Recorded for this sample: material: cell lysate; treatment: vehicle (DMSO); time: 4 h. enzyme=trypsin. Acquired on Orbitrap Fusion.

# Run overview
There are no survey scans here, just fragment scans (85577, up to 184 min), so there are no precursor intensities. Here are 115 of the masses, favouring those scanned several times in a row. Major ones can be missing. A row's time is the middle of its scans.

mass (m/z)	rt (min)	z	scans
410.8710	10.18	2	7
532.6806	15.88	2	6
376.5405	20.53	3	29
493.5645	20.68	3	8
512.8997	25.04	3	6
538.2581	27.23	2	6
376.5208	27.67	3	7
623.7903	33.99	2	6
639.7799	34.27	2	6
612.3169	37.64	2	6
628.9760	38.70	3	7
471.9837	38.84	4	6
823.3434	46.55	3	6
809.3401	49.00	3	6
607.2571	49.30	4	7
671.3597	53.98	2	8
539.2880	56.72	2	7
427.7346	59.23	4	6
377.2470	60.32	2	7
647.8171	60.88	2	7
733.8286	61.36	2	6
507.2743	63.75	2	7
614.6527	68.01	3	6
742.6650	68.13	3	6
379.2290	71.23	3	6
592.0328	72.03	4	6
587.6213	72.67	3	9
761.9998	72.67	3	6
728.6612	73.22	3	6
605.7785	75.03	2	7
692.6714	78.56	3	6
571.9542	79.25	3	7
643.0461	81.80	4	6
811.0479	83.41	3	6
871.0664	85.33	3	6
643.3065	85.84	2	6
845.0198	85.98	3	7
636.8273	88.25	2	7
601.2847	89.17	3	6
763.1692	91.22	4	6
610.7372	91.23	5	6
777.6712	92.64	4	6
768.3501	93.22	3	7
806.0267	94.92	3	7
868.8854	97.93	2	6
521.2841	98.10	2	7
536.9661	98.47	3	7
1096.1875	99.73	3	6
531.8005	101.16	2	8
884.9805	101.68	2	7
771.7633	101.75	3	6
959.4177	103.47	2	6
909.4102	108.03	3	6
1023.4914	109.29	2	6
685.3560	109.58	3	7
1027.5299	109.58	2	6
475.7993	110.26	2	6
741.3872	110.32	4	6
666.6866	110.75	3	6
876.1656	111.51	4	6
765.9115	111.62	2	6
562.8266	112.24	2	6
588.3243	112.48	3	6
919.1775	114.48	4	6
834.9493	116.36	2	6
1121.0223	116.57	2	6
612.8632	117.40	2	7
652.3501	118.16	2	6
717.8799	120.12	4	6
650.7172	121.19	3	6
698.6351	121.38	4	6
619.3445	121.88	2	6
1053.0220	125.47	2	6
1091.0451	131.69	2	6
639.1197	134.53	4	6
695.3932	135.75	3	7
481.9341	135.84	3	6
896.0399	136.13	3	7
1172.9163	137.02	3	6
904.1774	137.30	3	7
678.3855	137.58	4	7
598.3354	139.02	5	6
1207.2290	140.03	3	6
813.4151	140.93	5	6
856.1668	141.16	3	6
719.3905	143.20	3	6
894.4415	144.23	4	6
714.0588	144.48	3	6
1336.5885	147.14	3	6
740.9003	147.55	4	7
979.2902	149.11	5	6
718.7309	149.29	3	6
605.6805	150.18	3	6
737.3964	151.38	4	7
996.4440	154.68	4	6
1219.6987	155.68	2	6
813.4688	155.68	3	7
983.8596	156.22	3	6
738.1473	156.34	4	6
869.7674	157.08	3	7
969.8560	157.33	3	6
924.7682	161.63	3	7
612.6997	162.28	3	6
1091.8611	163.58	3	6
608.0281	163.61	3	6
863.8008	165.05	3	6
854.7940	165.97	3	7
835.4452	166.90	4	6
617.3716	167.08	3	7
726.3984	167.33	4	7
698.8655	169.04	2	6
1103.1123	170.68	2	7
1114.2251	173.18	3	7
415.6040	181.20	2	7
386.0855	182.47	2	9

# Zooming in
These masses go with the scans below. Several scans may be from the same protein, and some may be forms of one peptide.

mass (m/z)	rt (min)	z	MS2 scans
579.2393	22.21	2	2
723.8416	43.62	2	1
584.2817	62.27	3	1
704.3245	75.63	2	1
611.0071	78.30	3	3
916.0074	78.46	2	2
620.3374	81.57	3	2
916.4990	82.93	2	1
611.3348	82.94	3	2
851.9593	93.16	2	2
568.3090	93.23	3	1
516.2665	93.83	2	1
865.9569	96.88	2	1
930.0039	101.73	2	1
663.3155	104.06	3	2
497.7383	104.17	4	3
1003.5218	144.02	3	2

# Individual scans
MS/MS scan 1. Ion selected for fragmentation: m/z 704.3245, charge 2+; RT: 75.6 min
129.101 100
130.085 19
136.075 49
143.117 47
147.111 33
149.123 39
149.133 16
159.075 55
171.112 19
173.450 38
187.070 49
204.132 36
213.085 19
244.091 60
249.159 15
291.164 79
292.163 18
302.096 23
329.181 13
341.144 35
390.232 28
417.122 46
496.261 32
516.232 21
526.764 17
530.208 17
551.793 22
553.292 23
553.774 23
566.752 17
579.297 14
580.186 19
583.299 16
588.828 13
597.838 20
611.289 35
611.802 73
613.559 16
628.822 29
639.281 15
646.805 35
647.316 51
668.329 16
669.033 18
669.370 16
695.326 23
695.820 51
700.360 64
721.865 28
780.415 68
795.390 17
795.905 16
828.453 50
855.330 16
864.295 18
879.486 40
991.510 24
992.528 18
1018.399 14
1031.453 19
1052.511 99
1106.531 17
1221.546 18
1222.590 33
Assignment: DADDYKFYVSGK, probability 0.99
Peak annotations: y_1 = 147.111; y_2 = 204.132; y_3 = 291.164; y_4 = 390.232; y_5 = 553.292; y_6 = 700.360; y_7 = 828.453; y_8 = 991.510; y_8++ = 496.261; y_9 = 1106.531; y_9++ = 553.774; y_10++ = 611.289; y_11++ = 646.805; b_2 = 187.070; b_3 = 302.096; b_4 = 417.122; b_5 = 580.186; b_8 = 1018.399; y_1-H2O = 129.101; y_1-NH3 = 130.085; a_2 = 159.075; internal-YK = 292.163; imm Y = 136.075

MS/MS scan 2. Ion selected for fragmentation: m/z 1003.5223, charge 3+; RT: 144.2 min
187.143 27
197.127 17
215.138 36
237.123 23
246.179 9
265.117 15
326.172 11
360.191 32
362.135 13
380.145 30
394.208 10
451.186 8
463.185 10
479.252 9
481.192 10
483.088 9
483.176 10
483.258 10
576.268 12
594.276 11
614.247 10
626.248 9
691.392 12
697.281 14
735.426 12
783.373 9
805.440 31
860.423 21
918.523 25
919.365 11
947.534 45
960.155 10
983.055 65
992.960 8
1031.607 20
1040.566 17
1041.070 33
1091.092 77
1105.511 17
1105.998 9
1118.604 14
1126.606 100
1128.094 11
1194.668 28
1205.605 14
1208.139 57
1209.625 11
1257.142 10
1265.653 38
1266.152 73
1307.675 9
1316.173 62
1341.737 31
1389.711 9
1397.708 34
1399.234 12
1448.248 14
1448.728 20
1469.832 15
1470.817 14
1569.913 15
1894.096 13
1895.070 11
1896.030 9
Assignment: ITYTDYATDAPEVVKFYLLNTSGTVVK, probability 0.99
Peak annotations: y_2 = 246.179; y_7 = 691.392; y_8 = 805.440; y_9 = 918.523; y_10 = 1031.607; y_11 = 1194.668; y_12 = 1341.737; y_13 = 1469.832; y_13++ = 735.426; y_17++ = 947.534; y_18++ = 983.055; y_19++ = 1040.566; y_20++ = 1091.092; y_21++ = 1126.606; y_22++ = 1208.139; y_23++ = 1265.653; y_24++ = 1316.173; y_25++ = 1397.708; b_2 = 215.138; b_4 = 479.252; b_5 = 594.276; y_23-NH3++ = 1257.142; y_24-NH3++ = 1307.675; b_2-H2O = 197.127; b_3-H2O = 360.191; b_5-H2O = 576.268; a_2 = 187.143; internal-TY-CO = 237.123; internal-TY = 265.117; internal-PEV = 326.172; internal-YTD-H2O = 362.135; internal-YTD = 380.145; internal-TYTD = 481.192; y_19++ iso1 = 1041.070; y_23++ iso1 = 1266.152

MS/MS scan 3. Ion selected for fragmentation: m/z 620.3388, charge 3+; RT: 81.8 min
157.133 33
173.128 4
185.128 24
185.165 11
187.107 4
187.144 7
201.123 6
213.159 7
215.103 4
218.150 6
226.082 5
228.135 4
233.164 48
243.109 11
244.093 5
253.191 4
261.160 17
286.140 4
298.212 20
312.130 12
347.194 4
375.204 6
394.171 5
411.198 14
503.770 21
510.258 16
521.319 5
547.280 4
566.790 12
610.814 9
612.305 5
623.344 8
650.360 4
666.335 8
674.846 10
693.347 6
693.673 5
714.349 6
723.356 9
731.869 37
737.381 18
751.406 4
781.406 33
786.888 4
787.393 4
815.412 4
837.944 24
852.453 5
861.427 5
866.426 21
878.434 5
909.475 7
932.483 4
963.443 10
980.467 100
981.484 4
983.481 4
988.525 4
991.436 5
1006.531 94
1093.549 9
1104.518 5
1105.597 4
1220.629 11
Assignment: AIIVNQS(+27.99)VPGTTEAFRK, probability 0.90
Peak annotations: y_4 = 521.319; y_4++ = 261.160; y_5 = 650.360; y_6 = 751.406; y_7 = 852.453; y_8 = 909.475; y_9 = 1006.531; y_9++ = 503.770; y_10 = 1105.597; y_11 = 1220.629; y_11++ = 610.814; y_12++ = 674.846; y_13++ = 731.869; y_14++ = 781.406; y_15++ = 837.944; b_2 = 185.128; b_3 = 298.212; y_9-H2O = 988.525; y_12-NH3++ = 666.335; y_13-NH3++ = 723.356; b_7-NH3 = 737.381; a_2 = 157.133; internal-IV-CO = 185.165; internal-S(+27.99)V-CO = 187.107; internal-IV = 213.159; internal-S(+27.99)V = 215.103; internal-QS(+27.99)-H2O = 226.082; internal-NQ = 243.109; internal-QS(+27.99) = 244.093

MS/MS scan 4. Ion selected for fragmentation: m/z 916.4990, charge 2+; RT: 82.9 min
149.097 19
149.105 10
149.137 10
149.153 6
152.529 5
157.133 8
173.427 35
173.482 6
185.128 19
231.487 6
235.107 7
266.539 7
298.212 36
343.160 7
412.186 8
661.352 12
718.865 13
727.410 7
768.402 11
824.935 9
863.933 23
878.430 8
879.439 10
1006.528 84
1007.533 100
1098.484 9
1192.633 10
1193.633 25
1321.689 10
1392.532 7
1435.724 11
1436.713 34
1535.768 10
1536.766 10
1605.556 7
Assignment: AIIVNQ(+0.98)SVPGTTEAFRK, probability 0.50 / AIIVN(+0.98)QSVPGTTEAFRK, probability 0.35
Peak annotations (best match): y_9 = 1006.528; y_11 = 1192.633; y_12 = 1321.689; y_12++ = 661.352; y_13 = 1435.724; b_2 = 185.128; b_3 = 298.212; b_7 = 727.410; a_2 = 157.133; internal-VNQ(+0.98) = 343.160; y_9 iso1 = 1007.533

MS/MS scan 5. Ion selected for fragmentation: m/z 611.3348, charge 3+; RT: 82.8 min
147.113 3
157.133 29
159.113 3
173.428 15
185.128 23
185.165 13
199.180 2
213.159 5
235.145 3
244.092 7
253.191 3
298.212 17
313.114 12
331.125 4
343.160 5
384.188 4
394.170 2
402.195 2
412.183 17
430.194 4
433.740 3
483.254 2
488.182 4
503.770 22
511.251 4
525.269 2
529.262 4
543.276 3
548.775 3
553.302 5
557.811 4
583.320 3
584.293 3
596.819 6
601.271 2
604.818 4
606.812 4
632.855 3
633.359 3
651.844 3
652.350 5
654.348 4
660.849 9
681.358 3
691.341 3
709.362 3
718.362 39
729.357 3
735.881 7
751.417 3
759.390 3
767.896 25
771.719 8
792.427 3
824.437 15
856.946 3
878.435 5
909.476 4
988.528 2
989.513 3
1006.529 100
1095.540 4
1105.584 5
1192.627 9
Against scan 3, the neutral mass is about 27.01 Da lighter. The peaks in common include scan 3's b_2, b_3, y_8, y_9 and y_9++. Shifted by that mass, divided by the ion's charge: scan 3's y_13++ to 718.362, y_14++ to 767.896, y_15++ to 824.437.
Assignment: AIIVN(+0.98)QSVPGTTEAFRK, probability 0.98
Peak annotations: y_1 = 147.113; y_8 = 909.476; y_9 = 1006.529; y_9++ = 503.770; y_10++ = 553.302; y_11 = 1192.627; y_11++ = 596.819; y_12++ = 660.849; y_13++ = 718.362; y_14++ = 767.896; y_15++ = 824.437; b_2 = 185.128; b_3 = 298.212; y_9-H2O = 988.528; y_9-NH3 = 989.513; y_12-H2O++ = 651.844; y_13-H2O++ = 709.362; a_2 = 157.133; internal-IV-CO = 185.165; internal-IV = 213.159; internal-N(+0.98)Q = 244.092; internal-N(+0.98)QS-H2O = 313.114; internal-N(+0.98)QS = 331.125; internal-VN(+0.98)Q = 343.160; internal-VN(+0.98)QS = 430.194

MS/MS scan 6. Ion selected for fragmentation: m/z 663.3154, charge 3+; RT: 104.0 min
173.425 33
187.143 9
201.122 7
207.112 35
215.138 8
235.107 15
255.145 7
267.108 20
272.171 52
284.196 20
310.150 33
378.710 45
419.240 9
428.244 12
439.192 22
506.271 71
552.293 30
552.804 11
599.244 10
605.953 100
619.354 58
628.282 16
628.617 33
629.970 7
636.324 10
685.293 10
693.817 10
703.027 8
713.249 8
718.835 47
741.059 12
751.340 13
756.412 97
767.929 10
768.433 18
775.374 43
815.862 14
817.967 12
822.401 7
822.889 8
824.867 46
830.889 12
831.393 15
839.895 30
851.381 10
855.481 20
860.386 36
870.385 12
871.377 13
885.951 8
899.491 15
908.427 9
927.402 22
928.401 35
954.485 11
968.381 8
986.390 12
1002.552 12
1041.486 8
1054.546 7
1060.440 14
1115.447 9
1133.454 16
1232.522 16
Assignment: TAHELGC[+58.0055]DTFVHISFPR, probability 0.90
Peak annotations: y_2 = 272.171; y_3 = 419.240; y_4 = 506.271; y_5 = 619.354; y_6 = 756.412; y_6++ = 378.710; y_7 = 855.481; y_7++ = 428.244; y_8 = 1002.552; y_12++ = 718.835; y_13++ = 775.374; y_14++ = 839.895; y_15++ = 908.427; y_15+++ = 605.953; b_3 = 310.150; b_4 = 439.192; b_9 = 986.390; b_10 = 1133.454; b_11 = 1232.522; b_12++ = 685.293; y_2-NH3 = 255.145; y_14-H2O++ = 830.889; b_9-H2O = 968.381; b_10-H2O = 1115.447; internal-IS = 201.122; internal-SF-CO = 207.112; internal-SF = 235.107; internal-HE = 267.108; y_14-H2O++ iso1 = 831.393

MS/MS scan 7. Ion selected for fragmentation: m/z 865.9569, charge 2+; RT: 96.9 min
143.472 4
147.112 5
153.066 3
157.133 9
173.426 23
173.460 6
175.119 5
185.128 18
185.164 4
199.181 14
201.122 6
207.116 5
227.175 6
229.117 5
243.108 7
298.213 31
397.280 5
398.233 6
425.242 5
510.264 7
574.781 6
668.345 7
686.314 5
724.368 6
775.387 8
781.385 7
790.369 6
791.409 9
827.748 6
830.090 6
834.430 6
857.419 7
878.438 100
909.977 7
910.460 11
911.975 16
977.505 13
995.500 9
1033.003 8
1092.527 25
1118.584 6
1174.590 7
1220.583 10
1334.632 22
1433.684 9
Against scan 3, this peptide measures about 128.10 Da lighter. Recurring here: that scan's b_2 and b_3. Shifted by that mass: scan 3's y_7 to 724.368 (y_6 here), y_8 to 781.385 (y_7 here), y_9 to 878.438 (y_8 here), y_10 to 977.505 (y_9 here), y_11 to 1092.527 (y_10 here).
Assignment: AIIVNQS(+27.99)VPGTTEAFR, probability 0.90
Peak annotations: y_1 = 175.119; y_6 = 724.368; y_7 = 781.385; y_8 = 878.438; y_9 = 977.505; y_10 = 1092.527; y_11 = 1220.583; y_12 = 1334.632; b_2 = 185.128; b_3 = 298.213; b_4 = 397.280; a_2 = 157.133; internal-II-CO = 199.181; internal-II = 227.175; internal-NQ = 243.108

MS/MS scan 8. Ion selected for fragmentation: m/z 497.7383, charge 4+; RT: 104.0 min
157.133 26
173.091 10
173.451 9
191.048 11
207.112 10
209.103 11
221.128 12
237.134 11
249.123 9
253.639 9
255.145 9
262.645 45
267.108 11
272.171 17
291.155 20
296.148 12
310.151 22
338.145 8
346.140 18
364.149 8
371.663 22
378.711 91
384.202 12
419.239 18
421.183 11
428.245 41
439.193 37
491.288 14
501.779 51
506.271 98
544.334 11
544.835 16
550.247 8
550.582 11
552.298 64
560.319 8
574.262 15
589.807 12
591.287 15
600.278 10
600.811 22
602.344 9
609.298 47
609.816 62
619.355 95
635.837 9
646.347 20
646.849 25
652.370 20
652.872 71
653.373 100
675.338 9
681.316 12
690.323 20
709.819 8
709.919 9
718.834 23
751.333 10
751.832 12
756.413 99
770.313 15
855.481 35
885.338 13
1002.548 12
Same neutral mass as scan 6, at another charge and at about the same time. The peaks in common include scan 6's y_4, y_5, y_6, y_6++, y_7, y_7++, y_8 and y_12++.
Assignment: TAHELGC[+58.0055]DTFVHISFPR, probability 0.90
Peak annotations: y_2 = 272.171; y_3 = 419.239; y_4 = 506.271; y_4++ = 253.639; y_5 = 619.355; y_6 = 756.413; y_6++ = 378.711; y_7 = 855.481; y_7++ = 428.245; y_8 = 1002.548; y_8++ = 501.779; y_9++ = 552.298; y_10++ = 609.816; y_11++ = 690.323; y_12++ = 718.834; b_2 = 173.091; b_3 = 310.151; b_4 = 439.193; b_6 = 609.298; b_7 = 770.313; b_8 = 885.338; y_2-NH3 = 255.145; y_10-H2O++ = 600.811; y_11-H2O++ = 681.316; b_4-H2O = 421.183; b_6-H2O = 591.287; b_6-H2O++ = 296.148; internal-AH = 209.103; internal-TF-CO = 221.128; internal-VH = 237.134; internal-TF = 249.123; internal-HE = 267.108; internal-AHE = 338.145; internal-DTF-H2O = 346.140; internal-DTF = 364.149; internal-FVH = 384.202

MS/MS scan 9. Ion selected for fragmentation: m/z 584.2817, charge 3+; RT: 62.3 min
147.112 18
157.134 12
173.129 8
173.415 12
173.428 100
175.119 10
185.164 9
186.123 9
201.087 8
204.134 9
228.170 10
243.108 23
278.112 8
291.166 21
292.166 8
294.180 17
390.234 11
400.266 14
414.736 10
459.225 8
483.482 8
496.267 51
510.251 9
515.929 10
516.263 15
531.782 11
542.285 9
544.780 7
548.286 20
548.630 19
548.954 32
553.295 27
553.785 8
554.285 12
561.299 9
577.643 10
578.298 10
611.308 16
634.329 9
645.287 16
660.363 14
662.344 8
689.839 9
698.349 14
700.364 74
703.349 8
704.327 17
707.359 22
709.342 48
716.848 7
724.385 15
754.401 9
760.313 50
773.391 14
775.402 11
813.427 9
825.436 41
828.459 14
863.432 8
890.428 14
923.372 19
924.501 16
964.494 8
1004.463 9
Compared with scan 1, the neutral mass is about 343.19 Da heavier. Shared peaks include scan 1's y_2, y_3, y_4, y_5, y_6, y_7, y_8++ and y_9++. Moved by the same mass: scan 1's b_3 to 645.287 (b_7 here), b_4 to 760.313 (b_8 here), b_5 to 923.372 (b_9 here).
Assignment: SGAKDADDYKFYVSGK, probability 0.99
Peak annotations: y_1 = 147.112; y_2 = 204.134; y_3 = 291.166; y_4 = 390.234; y_5 = 553.295; y_6 = 700.364; y_7 = 828.459; y_7++ = 414.736; y_8++ = 496.267; y_9++ = 553.785; y_12++ = 704.327; b_5 = 459.225; b_7 = 645.287; b_8 = 760.313; b_9 = 923.372; y_2-H2O = 186.123; y_9-H2O++ = 544.780

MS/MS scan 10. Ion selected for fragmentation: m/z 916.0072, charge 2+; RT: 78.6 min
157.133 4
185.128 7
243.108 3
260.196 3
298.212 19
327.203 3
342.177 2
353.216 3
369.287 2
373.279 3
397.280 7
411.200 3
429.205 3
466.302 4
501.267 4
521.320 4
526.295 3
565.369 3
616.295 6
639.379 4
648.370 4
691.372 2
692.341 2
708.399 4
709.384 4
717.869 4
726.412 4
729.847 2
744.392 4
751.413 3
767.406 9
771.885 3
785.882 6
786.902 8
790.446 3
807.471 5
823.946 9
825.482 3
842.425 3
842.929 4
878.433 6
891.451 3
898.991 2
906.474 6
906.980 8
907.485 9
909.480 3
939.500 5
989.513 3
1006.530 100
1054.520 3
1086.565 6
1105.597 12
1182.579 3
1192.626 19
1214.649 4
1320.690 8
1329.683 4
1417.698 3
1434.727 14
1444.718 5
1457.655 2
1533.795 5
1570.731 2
Compared with scan 5, this peptide measures about 0.98 Da lighter. The peaks in common include scan 5's b_2, b_3, y_8, y_9 and y_11. Moved by the same mass, divided by the ion's charge: that scan's y_13++ to 717.869, y_14++ to 767.406, y_15++ to 823.946.
Assignment: AIIVNQSVPGTTEAFRK, probability 0.99
Peak annotations: y_4 = 521.320; y_6 = 751.413; y_8 = 909.480; y_9 = 1006.530; y_10 = 1105.597; y_11 = 1192.626; y_12 = 1320.690; y_13 = 1434.727; y_13++ = 717.869; y_14 = 1533.795; y_14++ = 767.406; y_15++ = 823.946; b_2 = 185.128; b_3 = 298.212; b_4 = 397.280; b_6 = 639.379; b_7 = 726.412; b_8 = 825.482; y_9-NH3 = 989.513; y_13-NH3 = 1417.698; b_7-H2O = 708.399; b_7-NH3 = 709.384; b_8-H2O = 807.471; a_2 = 157.133; a_4 = 369.287; p-NH3++ = 907.485; internal-NQ = 243.108; internal-IVN = 327.203; internal-VNQ = 342.177
Probable co-eluting peptide: TGVKDDKFYQSGMLLK, 2+, precursor 915.48. Ions: y_2 = 260.196; y_3 = 373.279; b_5 = 501.267; b_6 = 616.295; y_6 = 648.370; b_7 = 744.392; b_8 = 891.451; y_8 = 939.500; b_9 = 1054.520; y_9 = 1086.565; b_10 = 1182.579; y_11 = 1329.683; y_12 = 1444.718

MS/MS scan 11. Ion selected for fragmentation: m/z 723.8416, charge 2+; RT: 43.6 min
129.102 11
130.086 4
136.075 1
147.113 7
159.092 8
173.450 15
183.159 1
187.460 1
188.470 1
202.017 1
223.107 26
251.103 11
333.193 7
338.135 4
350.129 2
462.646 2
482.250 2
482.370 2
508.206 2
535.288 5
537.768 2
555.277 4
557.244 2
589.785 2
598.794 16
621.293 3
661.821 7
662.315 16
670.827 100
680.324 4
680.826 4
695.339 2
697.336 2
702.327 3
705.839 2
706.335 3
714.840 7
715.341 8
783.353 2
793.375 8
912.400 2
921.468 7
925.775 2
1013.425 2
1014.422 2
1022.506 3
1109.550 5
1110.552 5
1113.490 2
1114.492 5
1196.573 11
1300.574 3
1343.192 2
Assignment: SYSSTKEETTWK, probability 0.99
Peak annotations: y_1 = 147.113; y_2 = 333.193; y_4 = 535.288; y_6 = 793.375; y_7 = 921.468; y_8 = 1022.506; y_9 = 1109.550; y_9++ = 555.277; y_10 = 1196.573; y_10++ = 598.794; y_11++ = 680.324; b_2 = 251.103; b_3 = 338.135; b_7 = 783.353; b_8 = 912.400; b_10 = 1114.492; b_11 = 1300.574; y_1-H2O = 129.102; y_1-NH3 = 130.086; y_10-H2O++ = 589.785; b_5-H2O = 508.206; a_2 = 223.107; p-H2O++ = 714.840; imm Y = 136.075; imm W = 159.092; y_11++ iso1 = 680.826; p-H2O++ iso1 = 715.341; y_9 iso1 = 1110.552

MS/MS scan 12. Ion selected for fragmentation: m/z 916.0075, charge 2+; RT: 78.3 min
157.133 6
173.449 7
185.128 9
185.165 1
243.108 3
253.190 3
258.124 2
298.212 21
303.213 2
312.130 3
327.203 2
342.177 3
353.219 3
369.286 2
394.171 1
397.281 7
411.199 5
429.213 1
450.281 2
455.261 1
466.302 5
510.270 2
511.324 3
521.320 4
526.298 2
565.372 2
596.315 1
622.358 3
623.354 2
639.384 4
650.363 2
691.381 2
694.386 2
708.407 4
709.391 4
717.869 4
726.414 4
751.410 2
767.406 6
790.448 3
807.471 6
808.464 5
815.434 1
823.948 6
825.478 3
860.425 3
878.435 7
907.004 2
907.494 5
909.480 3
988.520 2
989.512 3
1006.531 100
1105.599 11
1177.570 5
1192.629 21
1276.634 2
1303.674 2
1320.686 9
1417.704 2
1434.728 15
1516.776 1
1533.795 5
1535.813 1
The same precursor as scan 10 and at about the same time. Shared peaks include that scan's y_10, y_11, y_12, y_13, y_13++, y_14, y_14++ and y_15++.
Assignment: AIIVNQSVPGTTEAFRK, probability 0.99
Peak annotations: y_2 = 303.213; y_3 = 450.281; y_4 = 521.320; y_5 = 650.363; y_6 = 751.410; y_8 = 909.480; y_9 = 1006.531; y_10 = 1105.599; y_11 = 1192.629; y_12 = 1320.686; y_13 = 1434.728; y_13++ = 717.869; y_14 = 1533.795; y_14++ = 767.406; y_15++ = 823.948; b_2 = 185.128; b_3 = 298.212; b_4 = 397.281; b_5 = 511.324; b_6 = 639.384; b_7 = 726.414; b_8 = 825.478; y_9-H2O = 988.520; y_9-NH3 = 989.512; y_12-NH3 = 1303.674; y_13-NH3 = 1417.704; y_14-NH3 = 1516.776; y_15-NH3++ = 815.434; b_6-NH3 = 622.358; b_7-H2O = 708.407; b_7-NH3 = 709.391; b_8-H2O = 807.471; b_8-NH3 = 808.464; a_2 = 157.133; a_4 = 369.286; p-H2O++ = 907.004; p-NH3++ = 907.494; internal-NQ = 243.108; internal-IVN = 327.203; internal-VNQ = 342.177; internal-IVNQ = 455.261

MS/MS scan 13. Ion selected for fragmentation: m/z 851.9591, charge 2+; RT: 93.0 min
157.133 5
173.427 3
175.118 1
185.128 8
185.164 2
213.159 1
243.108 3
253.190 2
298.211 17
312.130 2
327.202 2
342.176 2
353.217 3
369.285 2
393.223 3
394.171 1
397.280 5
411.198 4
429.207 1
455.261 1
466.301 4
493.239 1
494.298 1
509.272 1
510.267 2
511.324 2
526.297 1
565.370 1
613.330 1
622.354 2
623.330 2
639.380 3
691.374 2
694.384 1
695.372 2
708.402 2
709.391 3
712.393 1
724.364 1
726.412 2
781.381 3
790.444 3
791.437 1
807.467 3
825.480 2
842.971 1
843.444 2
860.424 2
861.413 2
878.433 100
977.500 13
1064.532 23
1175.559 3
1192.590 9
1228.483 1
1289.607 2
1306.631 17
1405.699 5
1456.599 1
Relative to scan 7, this peptide measures about 28.00 Da lighter. Recurring here: scan 7's b_2, b_3, b_4, y_1, y_6, y_7, y_8 and y_9. Moved by the same mass: that scan's y_10 to 1064.532, y_11 to 1192.590, y_12 to 1306.631.
Assignment: AIIVNQSVPGTTEAFR, probability 0.99
Peak annotations: y_1 = 175.118; y_3 = 393.223; y_6 = 724.364; y_7 = 781.381; y_8 = 878.433; y_9 = 977.500; y_10 = 1064.532; y_11 = 1192.590; y_12 = 1306.631; y_13 = 1405.699; b_2 = 185.128; b_3 = 298.211; b_4 = 397.280; b_5 = 511.324; b_6 = 639.380; b_7 = 726.412; b_8 = 825.480; y_8-H2O = 860.424; y_8-NH3 = 861.413; y_11-NH3 = 1175.559; y_12-NH3 = 1289.607; b_5-NH3 = 494.298; b_6-NH3 = 622.354; b_7-H2O = 708.402; b_7-NH3 = 709.391; b_8-H2O = 807.467; a_2 = 157.133; a_4 = 369.285; p-NH3++ = 843.444; internal-IV-CO = 185.164; internal-IV = 213.159; internal-NQ = 243.108; internal-IVN = 327.202; internal-VNQ = 342.176; internal-VNQS = 429.207; internal-IVNQ = 455.261

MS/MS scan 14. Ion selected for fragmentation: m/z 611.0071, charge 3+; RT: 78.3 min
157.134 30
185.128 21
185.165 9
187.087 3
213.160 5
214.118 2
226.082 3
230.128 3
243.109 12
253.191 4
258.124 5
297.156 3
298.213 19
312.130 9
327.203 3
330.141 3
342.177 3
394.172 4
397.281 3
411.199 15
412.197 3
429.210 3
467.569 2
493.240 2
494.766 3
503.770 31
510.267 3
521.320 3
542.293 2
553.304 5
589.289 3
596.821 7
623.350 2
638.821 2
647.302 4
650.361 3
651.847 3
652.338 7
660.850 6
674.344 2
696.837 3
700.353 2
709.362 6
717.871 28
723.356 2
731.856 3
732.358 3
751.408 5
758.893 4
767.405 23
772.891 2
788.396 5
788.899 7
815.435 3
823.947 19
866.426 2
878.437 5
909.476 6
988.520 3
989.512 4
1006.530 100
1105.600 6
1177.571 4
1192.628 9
The same neutral mass as scan 10, in a different charge state and at about the same time. The peaks in common include that scan's y_6, y_8, y_9, y_10, y_11, y_13++, y_14++ and y_15++.
Assignment: AIIVNQSVPGTTEAFRK, probability 0.99
Peak annotations: y_4 = 521.320; y_5 = 650.361; y_6 = 751.408; y_8 = 909.476; y_9 = 1006.530; y_9++ = 503.770; y_10 = 1105.600; y_10++ = 553.304; y_11 = 1192.628; y_11++ = 596.821; y_12++ = 660.850; y_13++ = 717.871; y_14++ = 767.405; y_15++ = 823.947; b_2 = 185.128; b_3 = 298.213; b_4 = 397.281; y_9-H2O = 988.520; y_9-NH3 = 989.512; y_9-H2O++ = 494.766; y_12-H2O++ = 651.847; y_12-NH3++ = 652.338; y_13-NH3++ = 709.362; y_14-NH3++ = 758.893; y_15-NH3++ = 815.435; a_2 = 157.134; internal-IV-CO = 185.165; internal-IV = 213.160; internal-VN = 214.118; internal-NQ = 243.109; internal-NQS-H2O = 312.130; internal-IVN = 327.203; internal-NQS = 330.141; internal-VNQ = 342.177; internal-VNQS = 429.210

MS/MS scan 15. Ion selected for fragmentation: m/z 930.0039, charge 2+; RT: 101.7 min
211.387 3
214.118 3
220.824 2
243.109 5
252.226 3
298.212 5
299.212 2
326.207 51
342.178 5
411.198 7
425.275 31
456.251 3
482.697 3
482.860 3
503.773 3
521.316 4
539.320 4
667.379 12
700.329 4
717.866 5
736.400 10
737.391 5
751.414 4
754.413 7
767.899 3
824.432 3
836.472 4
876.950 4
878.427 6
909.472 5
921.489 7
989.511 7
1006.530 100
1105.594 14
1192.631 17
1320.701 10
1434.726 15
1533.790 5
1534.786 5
The same neutral mass as scan 3, in a different charge state, but 20 min later. A modification may sit on another residue here, which would move the fragments between the two sites. Shared peaks include scan 3's y_4, y_6, y_8, y_9, y_9++ and y_10.
Assignment: (+27.99)-AIIVNQSVPGTTEAFRK, probability 0.90
Peak annotations: y_4 = 521.316; y_6 = 751.414; y_8 = 909.472; y_9 = 1006.530; y_9++ = 503.773; y_10 = 1105.594; y_11 = 1192.631; y_12 = 1320.701; y_13 = 1434.726; y_13++ = 717.866; y_14 = 1533.790; b_3 = 326.207; b_4 = 425.275; b_5 = 539.320; b_6 = 667.379; b_7 = 754.413; y_9-NH3 = 989.511; b_7-H2O = 736.400; b_7-NH3 = 737.391; a_3 = 298.212; p-NH3++ = 921.489; internal-VN = 214.118; internal-NQ = 243.109; internal-VNQ = 342.178; y_14 iso1 = 1534.786

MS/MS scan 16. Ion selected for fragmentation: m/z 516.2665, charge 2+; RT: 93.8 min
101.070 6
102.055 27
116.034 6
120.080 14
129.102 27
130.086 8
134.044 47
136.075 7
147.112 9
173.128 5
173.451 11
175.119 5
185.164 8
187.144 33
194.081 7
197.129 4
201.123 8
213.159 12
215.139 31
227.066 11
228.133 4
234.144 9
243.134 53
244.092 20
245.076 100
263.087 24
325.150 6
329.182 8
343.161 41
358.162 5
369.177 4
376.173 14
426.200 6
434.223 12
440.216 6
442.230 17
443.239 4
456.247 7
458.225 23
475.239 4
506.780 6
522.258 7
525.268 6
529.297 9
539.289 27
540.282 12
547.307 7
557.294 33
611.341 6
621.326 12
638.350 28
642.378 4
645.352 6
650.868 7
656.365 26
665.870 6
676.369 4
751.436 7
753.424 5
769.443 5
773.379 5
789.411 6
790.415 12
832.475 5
Assignment: TINEVVLED, probability 0.99
Peak annotations: y_1 = 134.044; y_2 = 263.087; y_3 = 376.173; y_4 = 475.239; b_2 = 215.139; b_3 = 329.182; b_4 = 458.225; b_5 = 557.294; b_6 = 656.365; b_7 = 769.443; y_1-H2O = 116.034; y_2-H2O = 245.076; y_3-H2O = 358.162; b_2-H2O = 197.129; b_4-H2O = 440.216; b_5-H2O = 539.289; b_6-H2O = 638.350; b_7-H2O = 751.436; a_2 = 187.144; a_5 = 529.297; internal-VL-CO = 185.164; internal-VL = 213.159; internal-IN = 228.133; internal-LE = 243.134; internal-NE = 244.092; internal-NEV-H2O = 325.150; internal-NEV = 343.161; internal-NEVV = 442.230; internal-INEV = 456.247; imm E = 102.055

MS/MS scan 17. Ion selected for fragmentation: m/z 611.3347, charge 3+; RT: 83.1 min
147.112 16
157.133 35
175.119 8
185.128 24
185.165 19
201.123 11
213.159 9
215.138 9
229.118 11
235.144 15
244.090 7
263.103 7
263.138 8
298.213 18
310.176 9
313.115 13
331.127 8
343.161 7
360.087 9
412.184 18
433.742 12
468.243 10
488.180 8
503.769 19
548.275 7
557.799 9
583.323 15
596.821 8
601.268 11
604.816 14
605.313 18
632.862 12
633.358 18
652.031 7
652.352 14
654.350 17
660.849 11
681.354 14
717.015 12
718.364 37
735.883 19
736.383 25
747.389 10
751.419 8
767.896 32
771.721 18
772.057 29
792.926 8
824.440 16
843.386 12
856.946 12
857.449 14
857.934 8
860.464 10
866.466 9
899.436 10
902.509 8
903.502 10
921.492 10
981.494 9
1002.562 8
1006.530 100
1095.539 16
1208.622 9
The same precursor as scan 5 and at about the same time. Shared peaks include scan 5's y_1, y_9, y_9++, y_11++, y_12++, y_13++, y_14++ and y_15++.
Assignment: AIIVN(+0.98)QSVPGTTEAFRK, probability 0.98
Peak annotations: y_1 = 147.112; y_9 = 1006.530; y_9++ = 503.769; y_11++ = 596.821; y_12++ = 660.849; y_13++ = 718.364; y_14++ = 767.896; y_15++ = 824.440; b_2 = 185.128; b_3 = 298.213; a_2 = 157.133; internal-N(+0.98)QS-H2O = 313.115; internal-N(+0.98)QS = 331.127; internal-VN(+0.98)Q = 343.161

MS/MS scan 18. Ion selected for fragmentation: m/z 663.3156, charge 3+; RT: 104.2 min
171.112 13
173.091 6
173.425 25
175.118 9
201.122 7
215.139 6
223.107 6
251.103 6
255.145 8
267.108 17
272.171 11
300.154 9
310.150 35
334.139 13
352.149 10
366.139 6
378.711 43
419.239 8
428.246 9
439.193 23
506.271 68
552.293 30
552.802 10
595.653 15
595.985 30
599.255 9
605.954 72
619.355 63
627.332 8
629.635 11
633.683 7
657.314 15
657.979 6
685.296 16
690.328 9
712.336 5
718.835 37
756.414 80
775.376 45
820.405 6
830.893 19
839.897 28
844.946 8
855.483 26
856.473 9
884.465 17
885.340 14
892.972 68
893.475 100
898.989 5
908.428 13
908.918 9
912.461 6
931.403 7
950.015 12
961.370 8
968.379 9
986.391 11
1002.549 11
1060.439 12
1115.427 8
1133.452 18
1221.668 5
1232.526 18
The same precursor as scan 6 and at about the same time. Shared peaks include that scan's y_7, y_7++, y_8, y_12++, y_13++, y_14++, y_15++ and y_15+++.
Assignment: TAHELGC[+58.0055]DTFVHISFPR, probability 0.90
Peak annotations: y_1 = 175.118; y_2 = 272.171; y_3 = 419.239; y_4 = 506.271; y_5 = 619.355; y_6 = 756.414; y_6++ = 378.711; y_7 = 855.483; y_7++ = 428.246; y_8 = 1002.549; y_11++ = 690.328; y_12++ = 718.835; y_13++ = 775.376; y_14++ = 839.897; y_15++ = 908.428; y_15+++ = 605.954; y_16+++ = 629.635; b_2 = 173.091; b_3 = 310.150; b_4 = 439.193; b_8 = 885.340; b_9 = 986.391; b_10 = 1133.452; b_11 = 1232.526; b_12++ = 685.296; y_2-NH3 = 255.145; y_14-H2O++ = 830.893; b_9-H2O = 968.379; p-H2O+++ = 657.314; internal-LG = 171.112; internal-IS = 201.122; internal-HE = 267.108; internal-ELG = 300.154

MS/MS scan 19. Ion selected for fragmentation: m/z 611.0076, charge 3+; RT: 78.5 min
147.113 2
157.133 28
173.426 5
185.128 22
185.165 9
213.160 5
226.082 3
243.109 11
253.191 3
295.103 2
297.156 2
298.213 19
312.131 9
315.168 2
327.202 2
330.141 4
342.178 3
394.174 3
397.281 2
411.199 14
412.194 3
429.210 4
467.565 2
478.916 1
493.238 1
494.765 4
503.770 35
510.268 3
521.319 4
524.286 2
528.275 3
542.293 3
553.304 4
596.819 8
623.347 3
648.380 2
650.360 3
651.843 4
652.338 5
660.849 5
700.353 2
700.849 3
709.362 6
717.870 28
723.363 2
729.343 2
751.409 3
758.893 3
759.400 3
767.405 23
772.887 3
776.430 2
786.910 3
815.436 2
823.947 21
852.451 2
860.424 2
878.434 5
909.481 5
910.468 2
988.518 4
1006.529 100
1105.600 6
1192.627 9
Same neutral mass as scan 12, in a different charge state and at about the same time. Shared peaks include that scan's y_6, y_8, y_9, y_10, y_11, y_13++, y_14++ and y_15++.
Assignment: AIIVNQSVPGTTEAFRK, probability 0.99
Peak annotations: y_1 = 147.113; y_4 = 521.319; y_5 = 650.360; y_6 = 751.409; y_7 = 852.451; y_8 = 909.481; y_9 = 1006.529; y_9++ = 503.770; y_10 = 1105.600; y_10++ = 553.304; y_11 = 1192.627; y_11++ = 596.819; y_12++ = 660.849; y_13++ = 717.870; y_14++ = 767.405; y_15++ = 823.947; b_2 = 185.128; b_3 = 298.213; b_4 = 397.281; y_9-H2O = 988.518; y_9-H2O++ = 494.765; y_12-H2O++ = 651.843; y_12-NH3++ = 652.338; y_13-NH3++ = 709.362; y_14-NH3++ = 758.893; y_15-NH3++ = 815.436; a_2 = 157.133; internal-IV-CO = 185.165; internal-IV = 213.160; internal-NQ = 243.109; internal-QSV-H2O = 297.156; internal-NQS-H2O = 312.131; internal-QSV = 315.168; internal-IVN = 327.202; internal-NQS = 330.141; internal-VNQ = 342.178; internal-VNQS = 429.210; y_14-NH3++ iso1 = 759.400

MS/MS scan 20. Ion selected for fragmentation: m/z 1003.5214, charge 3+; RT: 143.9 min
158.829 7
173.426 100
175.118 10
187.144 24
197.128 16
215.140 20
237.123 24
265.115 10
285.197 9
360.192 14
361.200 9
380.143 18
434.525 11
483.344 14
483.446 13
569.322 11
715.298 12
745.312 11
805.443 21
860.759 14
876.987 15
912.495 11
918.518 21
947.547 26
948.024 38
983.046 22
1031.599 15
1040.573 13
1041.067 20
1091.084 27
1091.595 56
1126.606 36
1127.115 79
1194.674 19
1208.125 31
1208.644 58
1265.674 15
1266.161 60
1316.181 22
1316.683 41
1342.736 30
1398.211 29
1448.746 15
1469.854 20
Same precursor as scan 2 and at about the same time. Shared peaks include scan 2's y_17++, y_18++, y_19++, y_20++, y_21++, y_22++, y_23++ and y_24++.
Assignment: ITYTDYATDAPEVVKFYLLNTSGTVVK, probability 0.99
Peak annotations: y_8 = 805.443; y_9 = 918.518; y_10 = 1031.599; y_11 = 1194.674; y_13 = 1469.854; y_17++ = 947.547; y_18++ = 983.046; y_19++ = 1040.573; y_20++ = 1091.084; y_21++ = 1126.606; y_22++ = 1208.125; y_23++ = 1265.674; y_24++ = 1316.181; b_2 = 215.140; b_2-H2O = 197.128; b_3-H2O = 360.192; a_2 = 187.144; internal-YTD = 380.143; y_19++ iso1 = 1041.067; y_20++ iso1 = 1091.595; y_21++ iso1 = 1127.115; y_24++ iso1 = 1316.683

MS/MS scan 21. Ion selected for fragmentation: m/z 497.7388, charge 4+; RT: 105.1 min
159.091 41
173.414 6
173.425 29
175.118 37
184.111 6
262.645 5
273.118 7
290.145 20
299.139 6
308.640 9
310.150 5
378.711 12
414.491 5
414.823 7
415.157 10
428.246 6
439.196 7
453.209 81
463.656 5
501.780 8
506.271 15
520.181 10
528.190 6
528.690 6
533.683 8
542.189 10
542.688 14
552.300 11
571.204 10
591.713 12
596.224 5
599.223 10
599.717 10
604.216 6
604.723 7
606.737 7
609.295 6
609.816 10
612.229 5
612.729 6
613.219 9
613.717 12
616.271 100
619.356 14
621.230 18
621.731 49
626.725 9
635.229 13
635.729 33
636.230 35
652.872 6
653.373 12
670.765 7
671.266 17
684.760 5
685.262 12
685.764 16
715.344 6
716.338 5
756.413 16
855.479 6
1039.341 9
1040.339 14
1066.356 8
Same neutral mass as scan 18, in a different charge state. Recurring here: that scan's b_4, y_1, y_4, y_5, y_6, y_6++, y_7 and y_7++.
Assignment: TAHELGC[+58.0055]DTFVHISFPR, probability 0.90
Peak annotations: y_1 = 175.118; y_4 = 506.271; y_5 = 619.356; y_6 = 756.413; y_6++ = 378.711; y_7 = 855.479; y_7++ = 428.246; y_8++ = 501.780; y_9++ = 552.300; y_10++ = 609.816; b_3 = 310.150; b_4 = 439.196; b_6 = 609.295

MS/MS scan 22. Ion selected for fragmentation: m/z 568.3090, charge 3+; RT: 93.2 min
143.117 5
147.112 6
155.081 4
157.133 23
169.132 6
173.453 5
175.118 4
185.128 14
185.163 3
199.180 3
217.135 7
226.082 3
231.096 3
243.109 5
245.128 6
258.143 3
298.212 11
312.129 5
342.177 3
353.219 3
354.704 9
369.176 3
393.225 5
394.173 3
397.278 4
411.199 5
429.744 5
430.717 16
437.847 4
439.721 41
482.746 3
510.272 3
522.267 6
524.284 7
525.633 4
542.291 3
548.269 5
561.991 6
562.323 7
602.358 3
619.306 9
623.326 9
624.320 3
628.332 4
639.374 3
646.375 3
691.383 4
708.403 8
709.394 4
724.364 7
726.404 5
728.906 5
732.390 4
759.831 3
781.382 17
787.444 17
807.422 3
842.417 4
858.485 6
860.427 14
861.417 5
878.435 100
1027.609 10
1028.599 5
Same neutral mass as scan 13, in a different charge state and at about the same time. Shared peaks include scan 13's b_4, b_6, b_7, y_1, y_3, y_6, y_7 and y_8.
Assignment: AIIVNQSVPGTTEAFR, probability 0.99
Peak annotations: y_1 = 175.118; y_3 = 393.225; y_4 = 522.267; y_6 = 724.364; y_7 = 781.382; y_8 = 878.435; y_8++ = 439.721; b_2 = 185.128; b_3 = 298.212; b_4 = 397.278; b_6 = 639.374; b_7 = 726.404; y_8-H2O = 860.427; y_8-NH3 = 861.417; y_8-H2O++ = 430.717; y_15-H2O++ = 807.422; b_7-H2O = 708.403; b_7-NH3 = 709.394; a_2 = 157.133; internal-PG = 155.081; internal-TE = 231.096; internal-NQ = 243.109; internal-VNQ = 342.177

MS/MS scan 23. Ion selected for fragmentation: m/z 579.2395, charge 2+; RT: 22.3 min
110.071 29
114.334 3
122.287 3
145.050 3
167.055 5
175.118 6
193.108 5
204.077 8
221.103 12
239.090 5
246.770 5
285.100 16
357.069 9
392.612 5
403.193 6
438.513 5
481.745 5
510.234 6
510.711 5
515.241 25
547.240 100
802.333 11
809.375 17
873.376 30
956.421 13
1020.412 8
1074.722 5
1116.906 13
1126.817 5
Assignment: HM(+15.99)AYETM(+15.99)SR, probability 0.99
Peak annotations: y_1 = 175.118; y_4 = 510.234; y_6 = 802.333; y_7 = 873.376; y_8 = 1020.412; y_8++ = 510.711; b_2 = 285.100; y_7-CH4SO = 809.375; b_2-CH4SO = 221.103; p-CH4SO++ = 547.240; imm H = 110.071

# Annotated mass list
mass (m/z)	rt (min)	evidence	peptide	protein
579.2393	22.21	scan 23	HM(+15.99)AYETM(+15.99)SR	DUF3798 domain-containing protein (A0ABV1D8V6)
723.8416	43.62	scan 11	SYSSTKEETTWK	Cell wall-binding repeat protein (C0CVR6)
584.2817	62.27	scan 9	SGAKDADDYKFYVSGK	Cell wall-binding repeat protein (C0CVR6)
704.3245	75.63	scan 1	DADDYKFYVSGK	Cell wall-binding repeat protein (C0CVR6)
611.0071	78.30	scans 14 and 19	AIIVNQSVPGTTEAFRK	DUF3798 domain-containing protein (A0ABV1D8V6)
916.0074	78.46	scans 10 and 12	AIIVNQSVPGTTEAFRK	DUF3798 domain-containing protein (A0ABV1D8V6)
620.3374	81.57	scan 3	AIIVNQS(+27.99)VPGTTEAFRK	DUF3798 domain-containing protein (A0ABV1D8V6)
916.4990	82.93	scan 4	AIIVNQ(+0.98)SVPGTTEAFRK (site uncertain)	DUF3798 domain-containing protein (A0ABV1D8V6)
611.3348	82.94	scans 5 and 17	AIIVN(+0.98)QSVPGTTEAFRK	DUF3798 domain-containing protein (A0ABV1D8V6)
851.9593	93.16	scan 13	AIIVNQSVPGTTEAFR	DUF3798 domain-containing protein (A0ABV1D8V6)
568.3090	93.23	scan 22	AIIVNQSVPGTTEAFR	DUF3798 domain-containing protein (A0ABV1D8V6)
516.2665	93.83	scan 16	TINEVVLED	Cell wall-binding repeat protein (C0CVR6)
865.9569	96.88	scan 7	AIIVNQS(+27.99)VPGTTEAFR	DUF3798 domain-containing protein (A0ABV1D8V6)
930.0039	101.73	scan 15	(+27.99)-AIIVNQSVPGTTEAFRK	DUF3798 domain-containing protein (A0ABV1D8V6)
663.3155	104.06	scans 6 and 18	TAHELGC[+58.0055]DTFVHISFPR	DUF3798 domain-containing protein (A0ABV1D8V6)
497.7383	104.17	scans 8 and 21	TAHELGC[+58.0055]DTFVHISFPR	DUF3798 domain-containing protein (A0ABV1D8V6)
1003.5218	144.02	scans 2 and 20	ITYTDYATDAPEVVKFYLLNTSGTVVK	Cell wall-binding repeat protein (C0CVR6)

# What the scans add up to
- Scans 1, 2, 9, 11, 16 and 20: 5 peptides of Cell wall-binding repeat protein (CLOSTASPAR_01069, C0CVR6, [Clostridium] asparagiforme). These scans cover residues 469-507 and 510-534 of its 534 residues.
- Scans 3, 4, 5, 6, 7, 8, 10, 12, 13, 14, 15, 17, 18, 19, 21, 22 and 23: 4 peptides of DUF3798 domain-containing protein (WMQ36_17740, A0ABV1D8V6, Enterocloster hominis). These scans cover residues 125-141 and 185-210 of its 430 residues.